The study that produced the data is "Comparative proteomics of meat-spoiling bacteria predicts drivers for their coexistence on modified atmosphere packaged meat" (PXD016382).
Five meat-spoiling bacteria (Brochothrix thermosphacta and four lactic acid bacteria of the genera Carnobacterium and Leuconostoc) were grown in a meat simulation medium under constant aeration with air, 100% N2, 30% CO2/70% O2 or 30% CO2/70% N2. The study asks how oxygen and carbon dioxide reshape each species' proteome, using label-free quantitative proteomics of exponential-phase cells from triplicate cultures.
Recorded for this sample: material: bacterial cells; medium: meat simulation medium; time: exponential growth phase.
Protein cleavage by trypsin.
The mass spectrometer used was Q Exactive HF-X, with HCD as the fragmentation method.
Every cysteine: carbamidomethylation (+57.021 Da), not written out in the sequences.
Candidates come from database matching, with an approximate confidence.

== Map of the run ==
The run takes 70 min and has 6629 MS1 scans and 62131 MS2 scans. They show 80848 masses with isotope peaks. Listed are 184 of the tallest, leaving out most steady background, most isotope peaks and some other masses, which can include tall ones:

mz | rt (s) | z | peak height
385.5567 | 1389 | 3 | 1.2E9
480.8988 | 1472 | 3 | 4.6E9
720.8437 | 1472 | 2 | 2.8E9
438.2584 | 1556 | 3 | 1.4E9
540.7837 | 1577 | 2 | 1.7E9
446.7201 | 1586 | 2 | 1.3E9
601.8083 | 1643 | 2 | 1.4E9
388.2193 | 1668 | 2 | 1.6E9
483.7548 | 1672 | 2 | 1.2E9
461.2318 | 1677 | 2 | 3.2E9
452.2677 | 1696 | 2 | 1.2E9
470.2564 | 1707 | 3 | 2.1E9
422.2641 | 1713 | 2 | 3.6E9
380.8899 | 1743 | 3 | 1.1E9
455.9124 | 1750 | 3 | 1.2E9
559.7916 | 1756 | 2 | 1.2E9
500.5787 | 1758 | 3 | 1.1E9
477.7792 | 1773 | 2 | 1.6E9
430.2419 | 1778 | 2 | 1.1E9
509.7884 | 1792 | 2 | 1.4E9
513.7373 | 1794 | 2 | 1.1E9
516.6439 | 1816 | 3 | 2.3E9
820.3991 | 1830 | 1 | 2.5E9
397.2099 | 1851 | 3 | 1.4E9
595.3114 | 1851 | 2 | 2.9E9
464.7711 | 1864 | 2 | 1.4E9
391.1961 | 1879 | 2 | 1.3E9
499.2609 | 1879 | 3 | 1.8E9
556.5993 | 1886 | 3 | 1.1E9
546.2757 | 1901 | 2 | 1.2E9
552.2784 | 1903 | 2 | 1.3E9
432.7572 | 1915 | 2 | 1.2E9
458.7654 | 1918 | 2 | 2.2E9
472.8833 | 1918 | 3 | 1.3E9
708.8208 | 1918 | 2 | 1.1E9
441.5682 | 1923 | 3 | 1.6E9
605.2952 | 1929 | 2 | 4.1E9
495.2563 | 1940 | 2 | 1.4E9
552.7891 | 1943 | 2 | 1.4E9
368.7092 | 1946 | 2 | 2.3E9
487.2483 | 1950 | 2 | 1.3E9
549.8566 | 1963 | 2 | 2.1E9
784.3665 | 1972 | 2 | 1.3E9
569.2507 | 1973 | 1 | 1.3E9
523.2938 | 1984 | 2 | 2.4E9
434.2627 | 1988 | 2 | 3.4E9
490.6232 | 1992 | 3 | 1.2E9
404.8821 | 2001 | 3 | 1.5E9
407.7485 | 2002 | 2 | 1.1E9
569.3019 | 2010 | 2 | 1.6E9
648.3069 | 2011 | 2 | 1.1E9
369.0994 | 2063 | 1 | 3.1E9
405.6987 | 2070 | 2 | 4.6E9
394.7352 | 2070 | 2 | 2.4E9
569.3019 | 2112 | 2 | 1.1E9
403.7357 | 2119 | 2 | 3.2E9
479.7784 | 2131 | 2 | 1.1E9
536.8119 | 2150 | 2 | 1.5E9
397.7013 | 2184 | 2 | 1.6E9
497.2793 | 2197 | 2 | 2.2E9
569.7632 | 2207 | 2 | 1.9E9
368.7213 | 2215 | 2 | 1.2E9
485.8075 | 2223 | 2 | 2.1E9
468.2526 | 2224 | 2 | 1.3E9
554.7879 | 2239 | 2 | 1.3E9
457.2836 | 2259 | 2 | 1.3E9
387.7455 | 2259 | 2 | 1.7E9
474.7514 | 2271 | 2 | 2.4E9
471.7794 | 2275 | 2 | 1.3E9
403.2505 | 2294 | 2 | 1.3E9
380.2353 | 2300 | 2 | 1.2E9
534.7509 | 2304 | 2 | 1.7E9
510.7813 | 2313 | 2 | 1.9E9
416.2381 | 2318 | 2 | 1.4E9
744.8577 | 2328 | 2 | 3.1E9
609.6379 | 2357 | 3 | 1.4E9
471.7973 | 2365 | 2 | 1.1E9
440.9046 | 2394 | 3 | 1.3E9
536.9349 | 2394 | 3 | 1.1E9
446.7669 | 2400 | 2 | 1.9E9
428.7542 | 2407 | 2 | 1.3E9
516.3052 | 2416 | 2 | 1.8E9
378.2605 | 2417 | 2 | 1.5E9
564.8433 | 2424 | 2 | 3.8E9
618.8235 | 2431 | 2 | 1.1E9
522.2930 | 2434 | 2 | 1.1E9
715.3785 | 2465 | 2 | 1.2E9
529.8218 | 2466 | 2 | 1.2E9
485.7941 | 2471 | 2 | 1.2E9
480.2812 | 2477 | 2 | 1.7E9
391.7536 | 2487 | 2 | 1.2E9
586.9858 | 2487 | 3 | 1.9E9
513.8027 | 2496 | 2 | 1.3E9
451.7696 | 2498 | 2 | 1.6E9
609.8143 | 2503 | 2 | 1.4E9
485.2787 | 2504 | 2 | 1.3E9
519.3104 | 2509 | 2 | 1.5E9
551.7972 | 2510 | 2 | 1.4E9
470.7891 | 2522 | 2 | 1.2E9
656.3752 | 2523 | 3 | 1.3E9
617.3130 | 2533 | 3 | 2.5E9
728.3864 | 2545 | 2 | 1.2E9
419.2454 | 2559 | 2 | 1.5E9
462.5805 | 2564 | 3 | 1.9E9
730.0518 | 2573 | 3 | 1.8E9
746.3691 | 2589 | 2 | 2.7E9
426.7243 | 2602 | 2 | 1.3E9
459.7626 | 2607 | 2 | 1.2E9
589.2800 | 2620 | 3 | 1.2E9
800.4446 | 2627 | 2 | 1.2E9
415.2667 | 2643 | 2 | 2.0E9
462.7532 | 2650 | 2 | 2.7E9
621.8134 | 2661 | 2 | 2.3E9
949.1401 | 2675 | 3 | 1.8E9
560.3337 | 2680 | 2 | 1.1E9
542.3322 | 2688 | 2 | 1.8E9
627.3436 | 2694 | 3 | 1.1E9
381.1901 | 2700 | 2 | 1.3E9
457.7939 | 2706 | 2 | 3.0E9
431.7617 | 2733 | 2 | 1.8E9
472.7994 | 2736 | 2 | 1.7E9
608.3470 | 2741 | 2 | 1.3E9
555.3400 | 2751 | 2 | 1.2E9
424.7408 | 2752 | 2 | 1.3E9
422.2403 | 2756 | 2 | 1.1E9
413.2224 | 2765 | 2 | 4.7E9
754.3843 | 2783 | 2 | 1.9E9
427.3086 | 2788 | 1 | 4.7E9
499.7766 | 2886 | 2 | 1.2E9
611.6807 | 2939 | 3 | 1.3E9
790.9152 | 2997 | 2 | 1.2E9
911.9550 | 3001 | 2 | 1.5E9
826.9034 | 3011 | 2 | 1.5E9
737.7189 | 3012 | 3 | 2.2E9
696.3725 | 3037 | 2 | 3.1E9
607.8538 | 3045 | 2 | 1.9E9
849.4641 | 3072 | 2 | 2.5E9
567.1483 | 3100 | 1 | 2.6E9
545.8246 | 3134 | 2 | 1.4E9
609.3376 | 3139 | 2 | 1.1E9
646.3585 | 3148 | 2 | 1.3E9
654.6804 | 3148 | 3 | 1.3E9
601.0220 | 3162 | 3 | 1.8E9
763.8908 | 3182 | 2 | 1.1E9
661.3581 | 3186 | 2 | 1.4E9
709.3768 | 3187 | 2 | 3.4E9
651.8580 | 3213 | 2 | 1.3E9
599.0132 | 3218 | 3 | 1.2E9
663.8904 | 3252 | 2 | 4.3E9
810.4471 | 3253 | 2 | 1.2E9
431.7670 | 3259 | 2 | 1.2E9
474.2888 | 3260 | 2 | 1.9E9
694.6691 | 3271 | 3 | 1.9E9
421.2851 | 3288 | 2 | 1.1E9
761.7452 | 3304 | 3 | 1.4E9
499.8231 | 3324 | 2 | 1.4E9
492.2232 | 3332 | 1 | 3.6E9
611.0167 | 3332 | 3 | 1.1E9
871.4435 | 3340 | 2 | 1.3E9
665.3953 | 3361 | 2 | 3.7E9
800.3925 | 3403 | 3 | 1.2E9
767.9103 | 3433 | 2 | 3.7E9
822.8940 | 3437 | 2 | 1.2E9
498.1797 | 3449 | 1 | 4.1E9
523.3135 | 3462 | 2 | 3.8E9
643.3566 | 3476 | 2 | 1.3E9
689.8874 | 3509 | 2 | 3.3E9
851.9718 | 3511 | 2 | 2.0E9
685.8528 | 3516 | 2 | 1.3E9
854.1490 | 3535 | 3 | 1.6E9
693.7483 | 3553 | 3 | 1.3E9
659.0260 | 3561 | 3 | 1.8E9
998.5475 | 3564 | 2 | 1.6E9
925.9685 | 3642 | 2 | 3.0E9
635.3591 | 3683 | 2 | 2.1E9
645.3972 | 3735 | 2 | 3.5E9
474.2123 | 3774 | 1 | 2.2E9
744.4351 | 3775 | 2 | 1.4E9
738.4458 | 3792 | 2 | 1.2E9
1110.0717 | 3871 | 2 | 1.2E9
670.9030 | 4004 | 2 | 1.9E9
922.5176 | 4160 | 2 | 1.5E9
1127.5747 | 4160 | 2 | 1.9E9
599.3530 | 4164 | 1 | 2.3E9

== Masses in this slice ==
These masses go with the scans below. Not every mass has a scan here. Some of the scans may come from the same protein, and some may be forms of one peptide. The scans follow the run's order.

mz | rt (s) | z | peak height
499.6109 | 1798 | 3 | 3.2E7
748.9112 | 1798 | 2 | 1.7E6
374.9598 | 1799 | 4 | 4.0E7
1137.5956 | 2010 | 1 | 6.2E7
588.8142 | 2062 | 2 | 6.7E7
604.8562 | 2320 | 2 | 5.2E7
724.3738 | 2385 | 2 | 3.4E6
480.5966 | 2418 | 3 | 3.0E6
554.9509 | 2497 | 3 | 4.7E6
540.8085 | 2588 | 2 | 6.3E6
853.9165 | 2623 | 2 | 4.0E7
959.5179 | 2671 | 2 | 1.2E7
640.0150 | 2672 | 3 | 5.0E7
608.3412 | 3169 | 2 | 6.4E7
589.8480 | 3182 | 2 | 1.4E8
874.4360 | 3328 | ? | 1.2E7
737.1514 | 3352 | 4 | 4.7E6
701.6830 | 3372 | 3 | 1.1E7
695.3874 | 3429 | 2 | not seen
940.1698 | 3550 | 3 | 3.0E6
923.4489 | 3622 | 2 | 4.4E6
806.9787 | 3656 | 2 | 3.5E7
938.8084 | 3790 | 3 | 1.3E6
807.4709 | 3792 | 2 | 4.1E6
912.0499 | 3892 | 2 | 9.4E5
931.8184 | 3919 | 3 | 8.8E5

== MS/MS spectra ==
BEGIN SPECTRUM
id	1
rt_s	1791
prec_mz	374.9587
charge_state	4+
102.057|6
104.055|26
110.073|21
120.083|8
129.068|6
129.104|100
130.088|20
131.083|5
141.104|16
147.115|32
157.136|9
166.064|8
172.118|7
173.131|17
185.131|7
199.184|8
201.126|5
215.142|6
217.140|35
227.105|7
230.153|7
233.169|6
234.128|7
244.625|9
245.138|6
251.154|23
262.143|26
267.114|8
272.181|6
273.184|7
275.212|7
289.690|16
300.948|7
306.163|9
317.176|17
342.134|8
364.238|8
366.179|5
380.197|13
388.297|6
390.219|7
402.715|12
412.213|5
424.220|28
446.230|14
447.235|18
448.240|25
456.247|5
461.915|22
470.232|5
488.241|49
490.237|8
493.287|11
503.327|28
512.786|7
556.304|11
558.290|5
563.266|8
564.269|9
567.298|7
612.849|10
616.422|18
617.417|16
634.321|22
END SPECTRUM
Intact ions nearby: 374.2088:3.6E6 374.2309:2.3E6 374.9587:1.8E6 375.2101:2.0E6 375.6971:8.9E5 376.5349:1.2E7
Proposed peptide: LLHELSSTKPEDK, 0.99
Protein: Multifunctional fusion protein (rph, A0AAW9JSX9)
Matched peaks: immonium E 102.057, immonium H 110.073, y1-H2O 129.104, y1-NH3 130.088, y1 147.115, a2 199.184, y4++ 244.625, y2 262.143, internal PED 342.134, b3 364.238, internal LHE 380.197, y7++ 402.715, y11+++ 424.220, y8++ 446.230, y12+++ 461.915, y4-H2O 470.232, y4 488.241, b4 493.287, y10-H2O++ 558.290, y10++ 567.298

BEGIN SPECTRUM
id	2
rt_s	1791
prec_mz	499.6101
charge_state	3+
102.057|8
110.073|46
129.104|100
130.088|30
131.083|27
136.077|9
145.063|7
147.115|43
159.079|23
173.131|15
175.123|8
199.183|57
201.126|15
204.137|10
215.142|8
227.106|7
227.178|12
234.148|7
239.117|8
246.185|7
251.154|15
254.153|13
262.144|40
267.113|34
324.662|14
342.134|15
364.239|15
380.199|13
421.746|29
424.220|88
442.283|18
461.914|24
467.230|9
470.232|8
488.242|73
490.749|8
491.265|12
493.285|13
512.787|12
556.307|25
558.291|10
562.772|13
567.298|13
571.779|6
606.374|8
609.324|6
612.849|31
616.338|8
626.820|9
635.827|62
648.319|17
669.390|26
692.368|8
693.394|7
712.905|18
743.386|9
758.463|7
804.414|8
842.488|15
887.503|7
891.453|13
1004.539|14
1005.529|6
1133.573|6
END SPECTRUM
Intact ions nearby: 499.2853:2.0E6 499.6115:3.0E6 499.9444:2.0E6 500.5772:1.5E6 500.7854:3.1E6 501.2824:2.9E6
Same neutral mass as scan 1, at another charge and at about the same time. The peaks in common include that scan's b3, b4, y1, y2, y4, y10++, y11+++ and y12+++.
Proposed peptide: LLHELSSTKPEDK, 0.99
Protein: Multifunctional fusion protein (rph, A0AAW9JSX9)
Matched peaks: immonium E 102.057, immonium H 110.073, y1-H2O 129.104, y1-NH3 130.088, y1 147.115, a2 199.183, b2 227.178, y2 262.144, internal PED 342.134, b3 364.239, internal LHE 380.199, y11+++ 424.220, y12+++ 461.914, internal HELS 467.230, y4-H2O 470.232, y4 488.242, b4 493.285, y10-H2O++ 558.291, y10++ 567.298, b5 606.374, y5 616.338, y11-H2O++ 626.820, y11++ 635.827, y12++ 692.368, y7 804.414, y8 891.453, y9 1004.539, y10 1133.573

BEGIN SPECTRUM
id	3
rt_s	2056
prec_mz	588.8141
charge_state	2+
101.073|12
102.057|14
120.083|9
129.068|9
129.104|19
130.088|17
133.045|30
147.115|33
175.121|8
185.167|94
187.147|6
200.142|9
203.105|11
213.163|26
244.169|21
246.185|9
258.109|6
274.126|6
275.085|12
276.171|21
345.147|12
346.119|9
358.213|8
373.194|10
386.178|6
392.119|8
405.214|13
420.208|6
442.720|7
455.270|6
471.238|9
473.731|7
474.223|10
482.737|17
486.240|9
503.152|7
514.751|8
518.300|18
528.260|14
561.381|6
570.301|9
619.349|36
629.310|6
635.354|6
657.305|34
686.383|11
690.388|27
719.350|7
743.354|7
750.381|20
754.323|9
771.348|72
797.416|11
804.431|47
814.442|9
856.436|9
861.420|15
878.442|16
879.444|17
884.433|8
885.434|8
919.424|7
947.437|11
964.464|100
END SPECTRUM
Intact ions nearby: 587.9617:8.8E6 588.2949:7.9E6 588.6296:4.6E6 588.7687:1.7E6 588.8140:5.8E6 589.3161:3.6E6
Proposed peptide: VICNATLETR, 0.99
Protein: Multifunctional fusion protein (rph, A0AAW9JSX9)
Matched peaks: immonium E 102.057, immonium C(cam) 133.045, y1 175.121, a2 185.167, b2 213.163, internal IC 274.126, internal CN 275.085, y2 276.171, b3 373.194, y3 405.214, y8-H2O++ 473.731, y8-NH3++ 474.223, y8++ 482.737, y4 518.300, y5 619.349, y6 690.388, y7 804.431, b8-NH3 884.433, b8-NH3 M+1 885.434, y8-NH3 947.437, y8 964.464
Looks chimeric with: ARENGENIQDEM(ox)LVK [z=3] - y1 147.115, y2 246.185, b4 471.238, b5 528.260, y5 635.354, b6 657.305, y6 750.381, b7 771.348, y7 878.442

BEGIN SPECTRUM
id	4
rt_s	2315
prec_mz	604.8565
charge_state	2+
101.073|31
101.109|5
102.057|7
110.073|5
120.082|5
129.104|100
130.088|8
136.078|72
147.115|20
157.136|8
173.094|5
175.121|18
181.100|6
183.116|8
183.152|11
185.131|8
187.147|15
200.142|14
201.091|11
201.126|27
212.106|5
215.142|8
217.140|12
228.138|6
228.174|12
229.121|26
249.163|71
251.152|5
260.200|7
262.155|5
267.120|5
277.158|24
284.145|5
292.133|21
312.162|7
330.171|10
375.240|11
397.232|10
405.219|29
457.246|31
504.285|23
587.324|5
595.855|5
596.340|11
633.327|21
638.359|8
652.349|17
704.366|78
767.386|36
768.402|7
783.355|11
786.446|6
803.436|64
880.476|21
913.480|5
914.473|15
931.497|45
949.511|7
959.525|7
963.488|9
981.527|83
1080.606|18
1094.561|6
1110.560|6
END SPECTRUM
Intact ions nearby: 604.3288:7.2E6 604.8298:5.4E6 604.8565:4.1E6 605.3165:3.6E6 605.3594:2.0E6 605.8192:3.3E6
Proposed peptide: KVTIETNYLK, 0.99
Protein: Multifunctional fusion protein (rph, A0AAW9JSX9)
Matched peaks: a1 101.109, immonium E 102.057, y1-H2O 129.104, y1-NH3 130.088, immonium Y 136.078, y1 147.115, b2 228.174, y2 260.200, parent-H2O++ 595.855, parent-NH3++ 596.340, y5 638.359, b7 786.446, b8-H2O 931.497, b8 949.511, y9 1080.606
Looks chimeric with: LYQVAEETVR [z=2] - y1 175.121, b2 277.158, y3 375.240, b3 405.219, b4 504.285, y5 633.327, b6 704.366, y7 803.436, y9 1094.561

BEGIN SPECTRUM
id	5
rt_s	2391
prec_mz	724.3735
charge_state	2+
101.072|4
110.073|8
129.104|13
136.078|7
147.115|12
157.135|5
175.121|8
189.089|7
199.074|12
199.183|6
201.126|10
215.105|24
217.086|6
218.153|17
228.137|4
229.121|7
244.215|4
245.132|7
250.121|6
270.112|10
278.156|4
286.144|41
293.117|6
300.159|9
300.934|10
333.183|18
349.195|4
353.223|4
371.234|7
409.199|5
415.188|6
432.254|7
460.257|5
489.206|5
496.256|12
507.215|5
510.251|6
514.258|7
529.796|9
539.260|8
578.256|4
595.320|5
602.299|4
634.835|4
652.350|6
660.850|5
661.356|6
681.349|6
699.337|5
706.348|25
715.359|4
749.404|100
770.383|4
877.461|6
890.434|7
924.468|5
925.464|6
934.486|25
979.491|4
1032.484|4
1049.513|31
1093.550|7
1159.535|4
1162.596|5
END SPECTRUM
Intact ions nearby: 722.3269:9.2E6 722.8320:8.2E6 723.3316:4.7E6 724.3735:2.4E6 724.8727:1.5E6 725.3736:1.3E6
Proposed peptide: VDALDGQPGVYSAR, 0.99
Protein: Multifunctional fusion protein (rph, A0AAW9JSX9)
Matched peaks: immonium Q 101.072, immonium Y 136.078, y1 175.121, internal LD-CO 201.126, b2 215.105, internal LD 229.121, b3 286.144, internal DAL 300.159, internal DALD 415.188, y4 496.256, b5 514.258, y5 595.320, y6 652.350, b7 699.337, parent-H2O++ 715.359, y7 749.404, y8 877.461, y9 934.486, y10-NH3 1032.484, y10 1049.513, y11 1162.596

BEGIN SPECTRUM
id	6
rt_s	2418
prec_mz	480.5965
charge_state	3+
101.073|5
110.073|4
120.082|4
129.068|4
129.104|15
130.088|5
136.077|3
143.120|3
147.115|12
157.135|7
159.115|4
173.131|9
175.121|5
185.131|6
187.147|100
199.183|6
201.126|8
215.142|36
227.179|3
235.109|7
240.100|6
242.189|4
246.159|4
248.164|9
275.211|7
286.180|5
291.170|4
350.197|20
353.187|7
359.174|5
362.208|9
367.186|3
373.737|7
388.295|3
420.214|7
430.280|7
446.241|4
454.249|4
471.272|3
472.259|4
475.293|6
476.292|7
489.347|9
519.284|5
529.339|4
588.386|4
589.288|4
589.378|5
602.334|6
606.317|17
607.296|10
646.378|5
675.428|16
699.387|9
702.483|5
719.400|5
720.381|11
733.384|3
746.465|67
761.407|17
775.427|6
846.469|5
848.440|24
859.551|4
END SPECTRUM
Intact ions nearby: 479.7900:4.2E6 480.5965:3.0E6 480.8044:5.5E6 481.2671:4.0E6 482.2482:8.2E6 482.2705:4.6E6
Proposed peptide: HPEGSVLISVGDTK picked at isotope +1, 0.90
Protein: Multifunctional fusion protein (rph, A0AAW9JSX9)
Matched peaks: immonium H 110.073, y1-H2O 129.104, y1-NH3 130.088, y1 147.115, y2 248.164, y4 420.214, y5 519.284, y6-NH3 589.288, y6 606.317, b6 607.296, y7 719.400, b7 720.381

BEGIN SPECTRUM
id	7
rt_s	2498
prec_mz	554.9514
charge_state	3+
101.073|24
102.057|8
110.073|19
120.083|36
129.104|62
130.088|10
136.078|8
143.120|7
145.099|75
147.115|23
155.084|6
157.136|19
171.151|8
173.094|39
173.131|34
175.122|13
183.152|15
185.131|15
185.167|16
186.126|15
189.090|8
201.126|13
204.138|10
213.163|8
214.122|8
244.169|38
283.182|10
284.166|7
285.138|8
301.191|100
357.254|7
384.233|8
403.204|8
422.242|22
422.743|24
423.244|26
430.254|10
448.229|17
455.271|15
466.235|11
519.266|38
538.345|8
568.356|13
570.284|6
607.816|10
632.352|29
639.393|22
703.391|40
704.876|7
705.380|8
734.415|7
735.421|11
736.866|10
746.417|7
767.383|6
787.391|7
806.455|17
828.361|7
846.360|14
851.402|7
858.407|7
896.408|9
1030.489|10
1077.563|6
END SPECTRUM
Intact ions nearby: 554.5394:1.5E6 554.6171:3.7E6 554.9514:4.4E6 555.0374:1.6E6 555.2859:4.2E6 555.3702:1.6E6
Proposed peptide: TAQFHCTLALAM(ox)PGK picked at isotope +1, 0.99
Protein: Multifunctional fusion protein (rph, A0AAW9JSX9)
Matched peaks: immonium Q 101.073, immonium H 110.073, immonium F 120.083, y1-H2O 129.104, y1-NH3 130.088, a2 145.099, y1 147.115, b2-H2O 155.084, internal LA-CO 157.136, b2 173.094, internal LA 185.131, y2-H2O 186.126, y2 204.138, y3-H2O 283.182, y3-NH3 284.166, internal FH 285.138, y3 301.191, internal ALAM(ox) 403.204, y4 448.229, y5-CH4SO 455.271, y5 519.266, y6-CH4SO 568.356, y11++ 607.816, y6 632.352, y7-CH4SO 639.393, y7 703.391, y13-NH3++ 736.866, b7-H2O 828.361, b7 846.360, b9 1030.489, y10 1077.563

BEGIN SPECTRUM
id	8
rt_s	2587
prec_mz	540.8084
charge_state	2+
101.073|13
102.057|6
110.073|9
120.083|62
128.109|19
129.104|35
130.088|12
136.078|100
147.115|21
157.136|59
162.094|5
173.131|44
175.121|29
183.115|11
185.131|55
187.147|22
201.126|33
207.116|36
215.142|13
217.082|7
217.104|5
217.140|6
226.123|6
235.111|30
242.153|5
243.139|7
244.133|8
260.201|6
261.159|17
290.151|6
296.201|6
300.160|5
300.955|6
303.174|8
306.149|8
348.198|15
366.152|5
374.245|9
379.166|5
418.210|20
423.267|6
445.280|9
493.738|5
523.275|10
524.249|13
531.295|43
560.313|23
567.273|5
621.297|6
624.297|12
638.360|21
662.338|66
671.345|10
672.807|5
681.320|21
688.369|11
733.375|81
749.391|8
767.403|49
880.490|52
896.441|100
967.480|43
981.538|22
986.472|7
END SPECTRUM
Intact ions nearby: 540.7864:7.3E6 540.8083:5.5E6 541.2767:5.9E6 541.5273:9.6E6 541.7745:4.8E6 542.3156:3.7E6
Against scan 4, this peptide measures about 128.10 Da lighter. The peaks in common include that scan's y1, y2 and y5.
Proposed peptide: VTIETNYLK, 0.99
Protein: Multifunctional fusion protein (rph, A0AAW9JSX9)
Matched peaks: immonium E 102.057, y1-H2O 129.104, y1-NH3 130.088, immonium Y 136.078, y1 147.115, a2 173.131, b2-H2O 183.115, b2 201.126, y2 260.201, b3-H2O 296.201, internal TNY 379.166, y3 423.267, y5 638.360, y6-H2O 749.391, y6 767.403, y7 880.490, y8 981.538
Looks chimeric with: IAYAMLQDR [z=2] - y1 175.121, b2 185.131, y2 290.151, b3 348.198, y3 418.210, y4 531.295, y5 662.338, y6 733.375, y7 896.441, y8 967.480

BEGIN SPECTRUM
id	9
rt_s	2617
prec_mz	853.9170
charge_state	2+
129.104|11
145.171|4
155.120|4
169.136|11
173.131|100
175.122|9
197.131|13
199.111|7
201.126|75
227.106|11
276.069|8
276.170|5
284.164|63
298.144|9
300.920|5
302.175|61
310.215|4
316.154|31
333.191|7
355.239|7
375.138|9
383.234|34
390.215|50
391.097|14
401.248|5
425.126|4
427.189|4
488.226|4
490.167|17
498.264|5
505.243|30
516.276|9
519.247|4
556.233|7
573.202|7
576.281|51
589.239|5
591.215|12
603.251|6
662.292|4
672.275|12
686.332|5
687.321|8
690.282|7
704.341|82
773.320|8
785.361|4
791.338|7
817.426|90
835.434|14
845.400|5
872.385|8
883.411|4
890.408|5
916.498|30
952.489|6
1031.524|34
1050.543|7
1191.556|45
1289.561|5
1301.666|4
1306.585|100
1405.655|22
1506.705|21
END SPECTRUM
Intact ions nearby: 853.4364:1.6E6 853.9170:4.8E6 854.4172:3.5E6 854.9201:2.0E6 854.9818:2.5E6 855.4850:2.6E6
Proposed peptide: SITVDCDVIQADGGTR, 0.99
Protein: Multifunctional fusion protein (rph, A0AAW9JSX9)
Matched peaks: a2 173.131, y1 175.122, b2 201.126, internal DC 276.069, y2 276.170, b3-H2O 284.164, internal TVD-H2O 298.144, b3 302.175, internal TVD 316.154, y3 333.191, internal VDC 375.138, b4-H2O 383.234, y4 390.215, internal DCD 391.097, b4 401.248, internal CDVI 488.226, internal VDCD 490.167, b5-H2O 498.264, y5 505.243, b5 516.276, y6 576.281, y7-H2O 686.332, y7-NH3 687.321, y7 704.341, b7-H2O 773.320, b7 791.338, y8 817.426, parent-NH3++ 845.400, b8-H2O 872.385, b8 890.408, y9 916.498, y10 1031.524, y11 1191.556, y12-NH3 1289.561, y12 1306.585, y13 1405.655, y14 1506.705

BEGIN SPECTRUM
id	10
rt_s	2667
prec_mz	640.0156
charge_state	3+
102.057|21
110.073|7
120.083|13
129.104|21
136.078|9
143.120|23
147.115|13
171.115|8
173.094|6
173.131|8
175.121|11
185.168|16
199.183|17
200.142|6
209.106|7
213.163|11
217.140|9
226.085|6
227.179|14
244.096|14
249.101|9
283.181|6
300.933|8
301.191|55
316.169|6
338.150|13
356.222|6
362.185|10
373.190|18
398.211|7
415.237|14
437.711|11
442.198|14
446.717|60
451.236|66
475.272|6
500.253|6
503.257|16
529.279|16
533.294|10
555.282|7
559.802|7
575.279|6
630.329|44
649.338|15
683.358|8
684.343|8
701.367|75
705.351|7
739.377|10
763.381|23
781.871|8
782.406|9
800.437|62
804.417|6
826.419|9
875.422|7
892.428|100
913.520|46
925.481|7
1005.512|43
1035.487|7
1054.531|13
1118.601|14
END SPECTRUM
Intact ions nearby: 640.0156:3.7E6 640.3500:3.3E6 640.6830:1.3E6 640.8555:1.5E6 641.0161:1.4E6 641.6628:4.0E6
Proposed peptide: HAEIPTNEILVATNNPGK, 0.99
Protein: Multifunctional fusion protein (rph, A0AAW9JSX9)
Matched peaks: immonium E 102.057, immonium H 110.073, y1-H2O 129.104, internal VA-CO 143.120, y1 147.115, internal VA 171.115, internal AT 173.094, internal LV-CO 185.168, internal IL-CO 199.183, b2 209.106, internal LV 213.163, internal NE-H2O 226.085, internal IL 227.179, internal NE 244.096, y3-H2O 283.181, y3 301.191, b6-H2O++ 316.169, b3 338.150, internal EIL 356.222, b7-H2O++ 373.190, y4-NH3 398.211, y4 415.237, b8-H2O++ 437.711, internal PTNE 442.198, b8++ 446.717, b4 451.236, b9++ 503.257, y5 529.279, internal PTNEI 555.282, b10++ 559.802, y6 630.329, b6 649.338, y7-H2O 683.358, y7-NH3 684.343, y7 701.367, b7 763.381, y8 800.437, b8 892.428, y9 913.520, b9 1005.512, b10 1118.601

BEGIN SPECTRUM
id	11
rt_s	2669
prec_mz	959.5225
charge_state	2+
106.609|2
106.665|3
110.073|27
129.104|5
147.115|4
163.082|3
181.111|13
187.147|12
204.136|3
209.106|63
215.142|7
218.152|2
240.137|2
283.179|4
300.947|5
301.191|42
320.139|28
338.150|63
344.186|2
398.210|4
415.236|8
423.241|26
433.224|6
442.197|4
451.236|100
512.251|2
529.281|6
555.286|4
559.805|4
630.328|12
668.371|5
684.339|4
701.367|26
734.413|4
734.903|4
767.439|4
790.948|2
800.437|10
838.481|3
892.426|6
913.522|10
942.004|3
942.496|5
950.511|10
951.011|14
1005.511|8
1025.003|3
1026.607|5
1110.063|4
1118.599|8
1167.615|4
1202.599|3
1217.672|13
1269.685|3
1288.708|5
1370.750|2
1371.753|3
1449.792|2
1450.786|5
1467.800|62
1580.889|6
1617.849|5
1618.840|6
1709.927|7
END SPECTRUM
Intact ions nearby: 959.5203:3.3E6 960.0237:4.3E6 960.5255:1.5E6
The same neutral mass as scan 10, at another charge and at about the same time. The peaks in common include scan 10's y1, y3, y4, y5, y6, y7, y8 and y9.
Proposed peptide: HAEIPTNEILVATNNPGK, 0.99
Protein: Multifunctional fusion protein (rph, A0AAW9JSX9)
Matched peaks: immonium H 110.073, y1-H2O 129.104, y1 147.115, a2 181.111, y2 204.136, b2 209.106, y3-H2O 283.179, y3 301.191, b3-H2O 320.139, b3 338.150, y4-NH3 398.210, y4 415.236, a4 423.241, b4-H2O 433.224, internal PTNE 442.197, b4 451.236, y5-NH3 512.251, y5 529.281, internal PTNEI 555.286, b10++ 559.805, y6 630.328, internal PTNEIL 668.371, y7-NH3 684.339, y7 701.367, y15++ 790.948, y8 800.437, b8 892.426, y9 913.522, parent-H2O++ 950.511, parent-NH3++ 951.011, b9 1005.511, y10 1026.607, b10 1118.599, b11 1217.672, y12 1269.685, b12 1288.708, y13 1370.750, b13-H2O 1371.753, y14-H2O 1449.792, y14-NH3 1450.786, y14 1467.800, y15 1580.889, b15 1617.849, b15 M+1 1618.840, y16 1709.927

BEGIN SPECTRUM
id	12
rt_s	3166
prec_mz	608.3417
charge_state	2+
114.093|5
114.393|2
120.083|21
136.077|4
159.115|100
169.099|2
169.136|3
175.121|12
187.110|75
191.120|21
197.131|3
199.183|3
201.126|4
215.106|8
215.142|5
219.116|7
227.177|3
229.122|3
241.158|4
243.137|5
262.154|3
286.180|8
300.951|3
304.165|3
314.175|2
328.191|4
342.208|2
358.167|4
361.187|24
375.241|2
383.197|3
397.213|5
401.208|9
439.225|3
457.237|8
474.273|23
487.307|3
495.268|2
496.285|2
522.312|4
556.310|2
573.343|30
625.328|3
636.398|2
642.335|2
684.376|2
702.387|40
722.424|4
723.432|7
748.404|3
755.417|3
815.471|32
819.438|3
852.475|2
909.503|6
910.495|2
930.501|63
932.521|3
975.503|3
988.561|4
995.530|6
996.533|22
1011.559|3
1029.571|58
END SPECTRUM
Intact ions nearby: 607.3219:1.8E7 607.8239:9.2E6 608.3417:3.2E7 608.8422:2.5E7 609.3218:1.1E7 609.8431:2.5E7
Proposed peptide: SVVDLEVLGER, 0.99
Protein: Multifunctional fusion protein (rph, A0AAW9JSX9)
Matched peaks: a2 159.115, b2-H2O 169.099, y1 175.121, b2 187.110, internal DL-CO 201.126, internal VD 215.106, internal LE-CO 215.142, internal DL 229.122, internal LE 243.137, b3 286.180, y2 304.165, internal VVD 314.175, internal VDL 328.191, internal LEV 342.208, internal DLE 358.167, y3 361.187, b4-H2O 383.197, b4 401.208, y8-NH3++ 457.237, y4 474.273, b5-H2O 496.285, y5 573.343, b6-H2O 625.328, y6-H2O 684.376, y6 702.387, y7 815.471, y8 930.501, y9-H2O 1011.559, y9 1029.571

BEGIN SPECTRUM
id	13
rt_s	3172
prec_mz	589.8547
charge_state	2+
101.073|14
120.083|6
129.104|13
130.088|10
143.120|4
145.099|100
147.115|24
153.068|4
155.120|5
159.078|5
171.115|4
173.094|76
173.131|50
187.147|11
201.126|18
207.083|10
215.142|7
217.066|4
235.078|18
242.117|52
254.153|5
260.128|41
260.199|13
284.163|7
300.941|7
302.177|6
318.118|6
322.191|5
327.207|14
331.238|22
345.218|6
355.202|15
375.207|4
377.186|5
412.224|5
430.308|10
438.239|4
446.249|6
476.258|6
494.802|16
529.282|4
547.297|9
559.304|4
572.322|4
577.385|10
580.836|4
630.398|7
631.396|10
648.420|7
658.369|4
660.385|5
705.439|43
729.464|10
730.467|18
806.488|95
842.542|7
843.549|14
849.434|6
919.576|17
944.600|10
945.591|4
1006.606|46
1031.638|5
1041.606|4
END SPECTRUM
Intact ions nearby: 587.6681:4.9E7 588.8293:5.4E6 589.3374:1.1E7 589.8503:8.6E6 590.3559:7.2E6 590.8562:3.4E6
Proposed peptide: TASITGAFVALK, 0.90
Protein: Multifunctional fusion protein (rph, A0AAW9JSX9)
Matched peaks: immonium F 120.083, y1-H2O 129.104, y1-NH3 130.088, internal VA-CO 143.120, a2 145.099, y1 147.115, internal AS 159.078, internal VA 171.115, b2 173.094, internal SI-CO 173.131, internal IT-CO 187.147, internal SI 201.126, internal IT 215.142, b3-H2O 242.117, b3 260.128, y2 260.199, internal SIT-H2O 284.163, internal SIT 302.177, y3 331.238, b4-H2O 355.202, internal GAFV 375.207, internal TGAF 377.186, y4 430.308, y10-H2O++ 494.802, y6 648.420, y7 705.439, y8 806.488, y9 919.576, y10 1006.606

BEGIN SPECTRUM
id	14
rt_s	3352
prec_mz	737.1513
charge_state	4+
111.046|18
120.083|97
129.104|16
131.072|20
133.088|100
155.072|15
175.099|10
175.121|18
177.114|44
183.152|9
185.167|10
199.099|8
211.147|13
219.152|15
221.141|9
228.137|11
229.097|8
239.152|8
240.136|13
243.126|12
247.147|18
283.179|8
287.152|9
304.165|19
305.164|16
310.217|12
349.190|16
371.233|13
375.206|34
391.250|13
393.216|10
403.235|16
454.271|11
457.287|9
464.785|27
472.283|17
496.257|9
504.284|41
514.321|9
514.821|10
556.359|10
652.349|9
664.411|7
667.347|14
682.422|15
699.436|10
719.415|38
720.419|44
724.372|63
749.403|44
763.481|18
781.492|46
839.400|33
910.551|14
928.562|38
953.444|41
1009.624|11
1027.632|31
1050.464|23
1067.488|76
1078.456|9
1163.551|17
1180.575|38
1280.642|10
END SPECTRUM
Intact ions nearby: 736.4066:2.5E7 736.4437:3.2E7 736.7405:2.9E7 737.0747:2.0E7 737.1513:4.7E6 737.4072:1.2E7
Against scan 5, the neutral mass is about 1497.84 Da heavier. Recurring here: that scan's y1, y4, y6 and y7.
Proposed peptide: KLNMLVLADDSGLKVDALDGQPGVYSAR, 0.60; else something unlisted, 0.40
Protein: Multifunctional fusion protein (rph, A0AAW9JSX9), if the peptide is right
Matched peaks: y1 175.121, y7++ 375.206, y4 496.257, y6 652.349, b6 699.436, y14++ 724.372, y7 749.403

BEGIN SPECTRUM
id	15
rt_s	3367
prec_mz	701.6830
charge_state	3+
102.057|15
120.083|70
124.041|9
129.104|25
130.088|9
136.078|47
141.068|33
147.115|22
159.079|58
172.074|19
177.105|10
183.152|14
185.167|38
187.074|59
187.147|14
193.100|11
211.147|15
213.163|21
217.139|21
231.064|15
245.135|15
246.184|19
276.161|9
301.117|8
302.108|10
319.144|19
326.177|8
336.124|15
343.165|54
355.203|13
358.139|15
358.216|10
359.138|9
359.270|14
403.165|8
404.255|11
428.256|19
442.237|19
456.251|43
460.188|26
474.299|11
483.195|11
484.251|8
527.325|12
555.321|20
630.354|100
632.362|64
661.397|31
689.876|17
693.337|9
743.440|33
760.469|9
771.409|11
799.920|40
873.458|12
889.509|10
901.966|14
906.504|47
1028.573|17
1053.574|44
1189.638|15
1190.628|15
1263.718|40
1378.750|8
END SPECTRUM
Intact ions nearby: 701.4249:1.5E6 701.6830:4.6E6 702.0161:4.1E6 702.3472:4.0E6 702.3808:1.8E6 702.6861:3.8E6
Proposed peptide: GENGFGYDPLFYLPEKEK, 0.99
Protein: Multifunctional fusion protein (rph, A0AAW9JSX9)
Matched peaks: immonium E 102.057, immonium F 120.083, y1-H2O 129.104, y1-NH3 130.088, immonium Y 136.078, y1 147.115, a2 159.079, internal NG 172.074, internal PL-CO 183.152, b2 187.074, internal PL 211.147, y2 276.161, b3 301.117, internal NGF 319.144, internal DPL 326.177, internal GYD 336.124, internal PEK 355.203, b4 358.139, internal PLF 358.216, y3 404.255, internal FGYD 483.195, internal PEKE 484.251, y5 630.354, y10++ 632.362, y11++ 689.876, y6 743.440, y12++ 771.409, y13++ 799.920, y14++ 873.458, y15++ 901.966, y7 906.504, y8 1053.574, y10 1263.718, y11 1378.750

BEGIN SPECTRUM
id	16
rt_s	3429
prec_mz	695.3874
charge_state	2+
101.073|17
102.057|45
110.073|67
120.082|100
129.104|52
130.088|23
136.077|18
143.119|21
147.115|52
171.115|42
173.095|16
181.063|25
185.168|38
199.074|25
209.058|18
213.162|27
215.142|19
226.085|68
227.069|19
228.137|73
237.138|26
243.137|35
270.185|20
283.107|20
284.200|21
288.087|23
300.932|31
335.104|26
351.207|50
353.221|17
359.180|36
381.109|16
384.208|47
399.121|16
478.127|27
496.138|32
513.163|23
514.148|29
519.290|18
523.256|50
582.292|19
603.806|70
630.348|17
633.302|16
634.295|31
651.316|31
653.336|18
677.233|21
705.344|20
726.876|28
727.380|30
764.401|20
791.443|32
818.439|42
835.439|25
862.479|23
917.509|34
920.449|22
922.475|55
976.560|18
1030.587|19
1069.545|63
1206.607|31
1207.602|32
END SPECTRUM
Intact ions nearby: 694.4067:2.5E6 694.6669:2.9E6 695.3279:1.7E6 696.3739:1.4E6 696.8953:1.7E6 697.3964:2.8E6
Proposed peptide: LNMLVLADDSGLK picked at isotope +1, 0.99
Protein: Multifunctional fusion protein (rph, A0AAW9JSX9)
Matched peaks: y1-H2O 129.104, y1-NH3 130.088, y1 147.115, b2 228.137, b3 359.180, y5 519.290, y7 705.344, y8 818.439, y9 917.509, y10 1030.587

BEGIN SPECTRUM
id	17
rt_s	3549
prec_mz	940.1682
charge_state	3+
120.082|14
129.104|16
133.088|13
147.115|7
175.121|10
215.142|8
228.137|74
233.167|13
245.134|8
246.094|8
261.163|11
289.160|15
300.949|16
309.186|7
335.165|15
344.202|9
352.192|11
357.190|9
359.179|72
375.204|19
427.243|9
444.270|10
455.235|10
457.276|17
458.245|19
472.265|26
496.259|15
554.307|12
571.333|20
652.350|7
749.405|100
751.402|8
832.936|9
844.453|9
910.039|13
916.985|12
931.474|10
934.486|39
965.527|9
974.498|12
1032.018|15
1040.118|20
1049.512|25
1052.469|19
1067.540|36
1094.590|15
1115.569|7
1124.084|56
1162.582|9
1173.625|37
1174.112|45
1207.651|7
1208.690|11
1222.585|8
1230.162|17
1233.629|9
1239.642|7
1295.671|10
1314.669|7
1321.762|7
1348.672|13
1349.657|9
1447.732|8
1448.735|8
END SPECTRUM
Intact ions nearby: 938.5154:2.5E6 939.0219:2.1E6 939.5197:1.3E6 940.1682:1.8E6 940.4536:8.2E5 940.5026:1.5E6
Proposed peptide: LNMLVLADDSGLKVDALDGQPGVYSAR picked at isotope +1, 0.99
Protein: Multifunctional fusion protein (rph, A0AAW9JSX9)
Matched peaks: y1 175.121, b2 228.137, internal ML 245.134, internal NM 246.094, y5-H2O++ 289.160, internal MLV 344.202, b3 359.179, y7++ 375.204, a4 444.270, b4-NH3 455.235, internal NMLV 458.245, b4 472.265, y4 496.259, b5-NH3 554.307, b5 571.333, y6 652.350, y7 749.405, y18++ 916.985, y9 934.486, y19++ 974.498, y20++ 1032.018, y10 1049.512, y21++ 1067.540, y22-NH3++ 1115.569, y22++ 1124.084, y11 1162.582, y23++ 1173.625, y24++ 1230.162, y12 1233.629, y25++ 1295.671, y13 1348.672, y14 1447.732, y14 M+1 1448.735

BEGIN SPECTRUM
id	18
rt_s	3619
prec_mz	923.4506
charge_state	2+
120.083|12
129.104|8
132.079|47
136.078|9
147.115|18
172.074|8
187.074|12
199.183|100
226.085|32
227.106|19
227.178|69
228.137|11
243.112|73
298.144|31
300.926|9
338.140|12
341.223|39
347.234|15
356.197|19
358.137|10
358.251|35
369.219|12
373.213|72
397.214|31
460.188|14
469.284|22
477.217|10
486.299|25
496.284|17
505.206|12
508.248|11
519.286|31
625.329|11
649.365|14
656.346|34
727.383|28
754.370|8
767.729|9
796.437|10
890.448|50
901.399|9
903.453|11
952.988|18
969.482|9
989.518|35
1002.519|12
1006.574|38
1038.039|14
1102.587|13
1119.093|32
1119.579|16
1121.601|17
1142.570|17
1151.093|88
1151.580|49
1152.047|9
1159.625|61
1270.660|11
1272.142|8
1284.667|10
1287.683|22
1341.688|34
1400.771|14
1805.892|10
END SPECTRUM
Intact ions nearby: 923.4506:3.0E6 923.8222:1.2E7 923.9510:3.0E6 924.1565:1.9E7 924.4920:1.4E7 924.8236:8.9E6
Relative to scan 15, the neutral mass is about 257.14 Da lighter. Shared peaks include scan 15's b2, b4 and y1. Moved by the same mass: that scan's y5 to 373.213 (y3 here), y6 to 486.299 (y4 here), y7 to 649.365 (y5 here), y8 to 796.437 (y6 here), y10 to 1006.574 (y8 here).
Proposed peptide: GENGFGYDPLFYLPEK, 0.99
Protein: Multifunctional fusion protein (rph, A0AAW9JSX9)
Matched peaks: immonium F 120.083, y1-H2O 129.104, immonium Y 136.078, y1 147.115, b2 187.074, b4 358.137, y3 373.213, a5 477.217, y4 486.299, b5 505.206, y5 649.365, y6 796.437, y8 1006.574, y9 1121.601, y10 1284.667, y11 1341.688
Looks chimeric with: IINQPEAVVEEM(ox)LQGLVYAHGDSIK [z=3] - b2 227.178, b3 341.223, y3 347.234, b4 469.284, y5 519.286, y6 656.346, y7 727.383, y8 890.448, y9 989.518, y11 1159.625, y12 1287.683, y13 1400.771, y16 1805.892

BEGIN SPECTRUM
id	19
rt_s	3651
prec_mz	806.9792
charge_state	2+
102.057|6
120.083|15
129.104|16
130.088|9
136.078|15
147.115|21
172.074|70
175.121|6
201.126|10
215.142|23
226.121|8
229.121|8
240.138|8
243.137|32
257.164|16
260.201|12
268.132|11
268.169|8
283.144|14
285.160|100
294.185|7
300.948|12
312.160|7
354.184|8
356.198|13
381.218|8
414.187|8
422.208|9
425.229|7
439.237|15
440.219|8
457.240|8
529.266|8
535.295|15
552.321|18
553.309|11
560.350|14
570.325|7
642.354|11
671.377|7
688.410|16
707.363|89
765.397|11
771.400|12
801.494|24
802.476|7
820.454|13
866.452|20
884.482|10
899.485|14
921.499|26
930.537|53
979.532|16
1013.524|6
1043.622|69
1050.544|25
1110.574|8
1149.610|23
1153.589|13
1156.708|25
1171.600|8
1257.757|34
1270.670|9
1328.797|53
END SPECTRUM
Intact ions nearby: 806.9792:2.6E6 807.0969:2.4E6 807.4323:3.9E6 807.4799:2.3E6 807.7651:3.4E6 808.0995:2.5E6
Proposed peptide: NGIATLIELQNSVIK, 0.99
Protein: Multifunctional fusion protein (rph, A0AAW9JSX9)
Matched peaks: immonium E 102.057, y1-H2O 129.104, y1-NH3 130.088, y1 147.115, b2 172.074, internal TL 215.142, internal IE 243.137, a3 257.164, y2 260.201, b3-NH3 268.132, b3 285.160, b4 356.198, b5-H2O 439.237, b5-NH3 440.219, b6-H2O 552.321, b6-NH3 553.309, y5 560.350, y6-NH3 671.377, y6 688.410, y7 801.494, y8 930.537, y9 1043.622, y10 1156.708, y11 1257.757, y12 1328.797
Looks chimeric with: AKDDVIEIEGTVVETLPNAMFK [z=3] - y2 294.185, y3 425.229, b5 529.266, b6 642.354, y6 707.363, b7 771.400, y7 820.454, b8 884.482, y8 921.499, b9 1013.524, y9 1050.544, y10 1149.610, b11 1171.600, b12 1270.670

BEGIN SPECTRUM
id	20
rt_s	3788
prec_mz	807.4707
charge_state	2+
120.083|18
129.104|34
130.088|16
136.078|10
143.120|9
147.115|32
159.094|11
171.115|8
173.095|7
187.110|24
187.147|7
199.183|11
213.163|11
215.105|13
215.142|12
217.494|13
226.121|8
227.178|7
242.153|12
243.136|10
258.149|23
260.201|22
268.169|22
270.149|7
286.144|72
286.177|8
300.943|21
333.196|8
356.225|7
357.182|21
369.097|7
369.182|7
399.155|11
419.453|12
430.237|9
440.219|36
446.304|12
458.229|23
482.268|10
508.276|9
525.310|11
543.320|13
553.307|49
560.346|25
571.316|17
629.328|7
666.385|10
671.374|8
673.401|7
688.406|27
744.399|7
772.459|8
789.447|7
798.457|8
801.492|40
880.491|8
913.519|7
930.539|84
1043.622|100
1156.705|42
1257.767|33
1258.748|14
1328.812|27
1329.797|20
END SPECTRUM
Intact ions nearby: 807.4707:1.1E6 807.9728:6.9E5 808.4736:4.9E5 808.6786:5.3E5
Relative to scan 19, this peptide measures about 0.98 Da heavier. Recurring here: that scan's y2, y5, y6, y7, y8, y9, y10 and y11. Shifted by that mass: that scan's b3 to 286.144, b4 to 357.182.
Proposed peptide: N(deam)GIATLIELQNSVIK, 0.99
Protein: Multifunctional fusion protein (rph, A0AAW9JSX9)
Matched peaks: y1-H2O 129.104, y1-NH3 130.088, internal GI-CO 143.120, y1 147.115, internal GI 171.115, internal AT 173.095, internal SV 187.110, internal TL-CO 187.147, internal LI-CO 199.183, internal VI 213.163, internal TL 215.142, internal LI 227.178, internal LQ 242.153, internal IE 243.136, a3 258.149, y2 260.201, internal IAT-H2O 268.169, b3 286.144, internal IAT 286.177, internal LIE 356.225, b4 357.182, a5 430.237, b5-H2O 440.219, y4 446.304, b5 458.229, y5-NH3 543.320, b6-H2O 553.307, y5 560.346, b6 571.316, b7-H2O 666.385, y6-NH3 671.374, y6 688.406, parent-H2O++ 798.457, y7 801.492, y8-NH3 913.519, y8 930.539, y9 1043.622, y10 1156.705, y11 1257.767

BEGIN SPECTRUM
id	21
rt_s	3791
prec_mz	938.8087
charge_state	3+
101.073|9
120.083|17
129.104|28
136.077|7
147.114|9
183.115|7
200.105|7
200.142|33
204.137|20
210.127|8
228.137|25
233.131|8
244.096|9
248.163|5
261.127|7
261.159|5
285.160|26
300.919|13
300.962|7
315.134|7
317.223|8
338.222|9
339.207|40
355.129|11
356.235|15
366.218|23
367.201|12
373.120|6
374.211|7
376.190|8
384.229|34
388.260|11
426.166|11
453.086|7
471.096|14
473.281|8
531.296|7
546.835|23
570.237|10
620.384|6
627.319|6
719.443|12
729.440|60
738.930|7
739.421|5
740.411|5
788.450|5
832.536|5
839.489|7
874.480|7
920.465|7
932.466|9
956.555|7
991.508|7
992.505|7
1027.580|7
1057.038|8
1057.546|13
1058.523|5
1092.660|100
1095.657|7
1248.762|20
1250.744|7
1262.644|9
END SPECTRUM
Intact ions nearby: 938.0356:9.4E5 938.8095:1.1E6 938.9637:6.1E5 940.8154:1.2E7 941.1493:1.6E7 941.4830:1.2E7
Proposed peptide: FVEIQGTGEEATFSAEELNQMLALGK picked at isotope +2, 0.55; else something unlisted, 0.45
Protein: Multifunctional fusion protein (rph, A0AAW9JSX9), if the peptide is right
Matched peaks: immonium Q 101.073, immonium F 120.083, y1-H2O 129.104, y1 147.114, y2 204.137, y3 317.223, b3 376.190, y4 388.260, y8 874.480, parent-NH3+++ 932.466

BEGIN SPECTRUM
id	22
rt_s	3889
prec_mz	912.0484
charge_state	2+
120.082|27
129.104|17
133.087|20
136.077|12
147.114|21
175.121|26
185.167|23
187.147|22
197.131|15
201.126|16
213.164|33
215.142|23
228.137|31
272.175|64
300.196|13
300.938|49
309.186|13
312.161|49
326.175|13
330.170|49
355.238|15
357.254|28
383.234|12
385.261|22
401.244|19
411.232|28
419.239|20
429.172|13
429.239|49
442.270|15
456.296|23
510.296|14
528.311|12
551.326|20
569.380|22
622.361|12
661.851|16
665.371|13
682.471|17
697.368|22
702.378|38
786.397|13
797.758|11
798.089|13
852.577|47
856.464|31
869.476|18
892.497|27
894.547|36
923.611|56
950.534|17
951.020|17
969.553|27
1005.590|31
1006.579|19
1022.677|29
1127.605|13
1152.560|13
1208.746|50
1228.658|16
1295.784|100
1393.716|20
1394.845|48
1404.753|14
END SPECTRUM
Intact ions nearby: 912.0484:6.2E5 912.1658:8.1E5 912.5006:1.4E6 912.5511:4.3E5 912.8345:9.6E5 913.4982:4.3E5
Proposed peptide: ESLVVSGEVAGLIIAIPR, 0.99
Protein: Multifunctional fusion protein (rph, A0AAW9JSX9)
Matched peaks: y1 175.121, internal LV-CO 185.167, internal SL 201.126, internal LV 213.164, internal VAG 228.137, y2 272.175, internal SLV 300.196, b3-H2O 312.161, b3 330.170, internal AGLI 355.238, y3 385.261, a4 401.244, b4-H2O 411.232, b4 429.239, y4 456.296, b5-H2O 510.296, b5 528.311, y5 569.380, y6 682.471, y8 852.577, y9 923.611, y10 1022.677, y12 1208.746, y13 1295.784, y14 1394.845

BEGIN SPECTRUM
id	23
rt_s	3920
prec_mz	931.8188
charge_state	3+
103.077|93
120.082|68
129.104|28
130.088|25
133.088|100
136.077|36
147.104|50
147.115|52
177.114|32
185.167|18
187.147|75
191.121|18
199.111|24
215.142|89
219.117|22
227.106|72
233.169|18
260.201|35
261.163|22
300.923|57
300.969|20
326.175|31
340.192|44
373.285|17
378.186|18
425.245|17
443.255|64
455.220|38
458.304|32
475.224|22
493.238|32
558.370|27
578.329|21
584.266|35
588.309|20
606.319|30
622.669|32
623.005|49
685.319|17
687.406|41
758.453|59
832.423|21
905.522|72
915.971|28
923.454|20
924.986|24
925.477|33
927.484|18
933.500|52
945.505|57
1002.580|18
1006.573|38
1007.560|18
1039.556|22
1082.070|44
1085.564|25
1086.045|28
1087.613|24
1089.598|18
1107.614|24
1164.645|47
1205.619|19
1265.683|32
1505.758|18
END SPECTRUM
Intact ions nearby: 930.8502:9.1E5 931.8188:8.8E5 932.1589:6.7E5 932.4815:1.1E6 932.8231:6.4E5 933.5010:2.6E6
Proposed peptide: TLLDYPEIPEVEETGTTFAENALLK, 0.99
Protein: Multifunctional fusion protein (rph, A0AAW9JSX9)
Matched peaks: immonium F 120.082, y1-H2O 129.104, y1-NH3 130.088, immonium Y 136.077, y1 147.115, y3++ 187.147, internal FA-CO 191.121, internal PE-CO 199.111, b2 215.142, internal FA 219.117, internal PE 227.106, y2 260.201, internal PEV 326.175, internal PEI 340.192, y3 373.285, b4-H2O 425.245, b4 443.255, internal PEVE 455.220, y5 558.370, a5 578.329, internal PEVEE 584.266, b5-H2O 588.309, b5 606.319, y6 687.406, y7 758.453, b7 832.423, y8 905.522, y17-H2O++ 915.971, y17++ 924.986, b8-H2O 927.484, b8 945.505, y9 1006.573, y20-H2O++ 1085.564, y20-NH3++ 1086.045, y10-H2O 1089.598, y10 1107.614, y11 1164.645, y12 1265.683, y14-H2O 1505.758

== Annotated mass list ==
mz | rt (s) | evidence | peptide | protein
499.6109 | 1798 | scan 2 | LLHELSSTKPEDK | rph
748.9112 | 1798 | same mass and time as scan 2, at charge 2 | LLHELSSTKPEDK | rph
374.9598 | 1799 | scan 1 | LLHELSSTKPEDK | rph
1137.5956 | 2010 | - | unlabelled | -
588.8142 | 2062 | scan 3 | VICNATLETR | rph
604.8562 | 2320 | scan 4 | KVTIETNYLK | rph
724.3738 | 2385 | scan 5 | VDALDGQPGVYSAR | rph
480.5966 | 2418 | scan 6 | HPEGSVLISVGDTK picked at isotope +1 | rph
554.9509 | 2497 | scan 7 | TAQFHCTLALAM(ox)PGK picked at isotope +1 | rph
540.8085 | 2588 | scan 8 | VTIETNYLK | rph
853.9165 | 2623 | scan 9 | SITVDCDVIQADGGTR | rph
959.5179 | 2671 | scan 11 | HAEIPTNEILVATNNPGK | rph
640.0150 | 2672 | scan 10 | HAEIPTNEILVATNNPGK | rph
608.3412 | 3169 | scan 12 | SVVDLEVLGER | rph
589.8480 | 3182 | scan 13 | TASITGAFVALK | rph
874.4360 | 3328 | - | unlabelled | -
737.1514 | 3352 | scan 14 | KLNMLVLADDSGLKVDALDGQPGVYSAR (uncertain) | rph, if the peptide is right
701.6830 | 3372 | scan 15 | GENGFGYDPLFYLPEKEK | rph
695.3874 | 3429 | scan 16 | LNMLVLADDSGLK picked at isotope +1 | rph
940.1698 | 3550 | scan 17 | LNMLVLADDSGLKVDALDGQPGVYSAR picked at isotope +1 | rph
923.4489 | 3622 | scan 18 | GENGFGYDPLFYLPEK | rph
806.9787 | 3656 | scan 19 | NGIATLIELQNSVIK | rph
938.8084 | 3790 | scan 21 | FVEIQGTGEEATFSAEELNQMLALGK picked at isotope +2 (uncertain) | rph, if the peptide is right
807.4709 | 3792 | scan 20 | N(deam)GIATLIELQNSVIK | rph
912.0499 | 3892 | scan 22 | ESLVVSGEVAGLIIAIPR | rph
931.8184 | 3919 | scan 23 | TLLDYPEIPEVEETGTTFAENALLK | rph

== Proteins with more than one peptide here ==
- Scans 1, 2, 3, 4, 5, 6, 7, 8, 9, 10, 11, 12, 13, 15, 16, 17, 18, 19, 20, 22 and 23: 18 peptides of Multifunctional fusion protein (rph, A0AAW9JSX9). These scans cover residues 13-46, 100-138, 224-238, 247-264, 281-305, 313-339 and 354-417 of its 452 residues. Scans 14 and 21 may belong here too.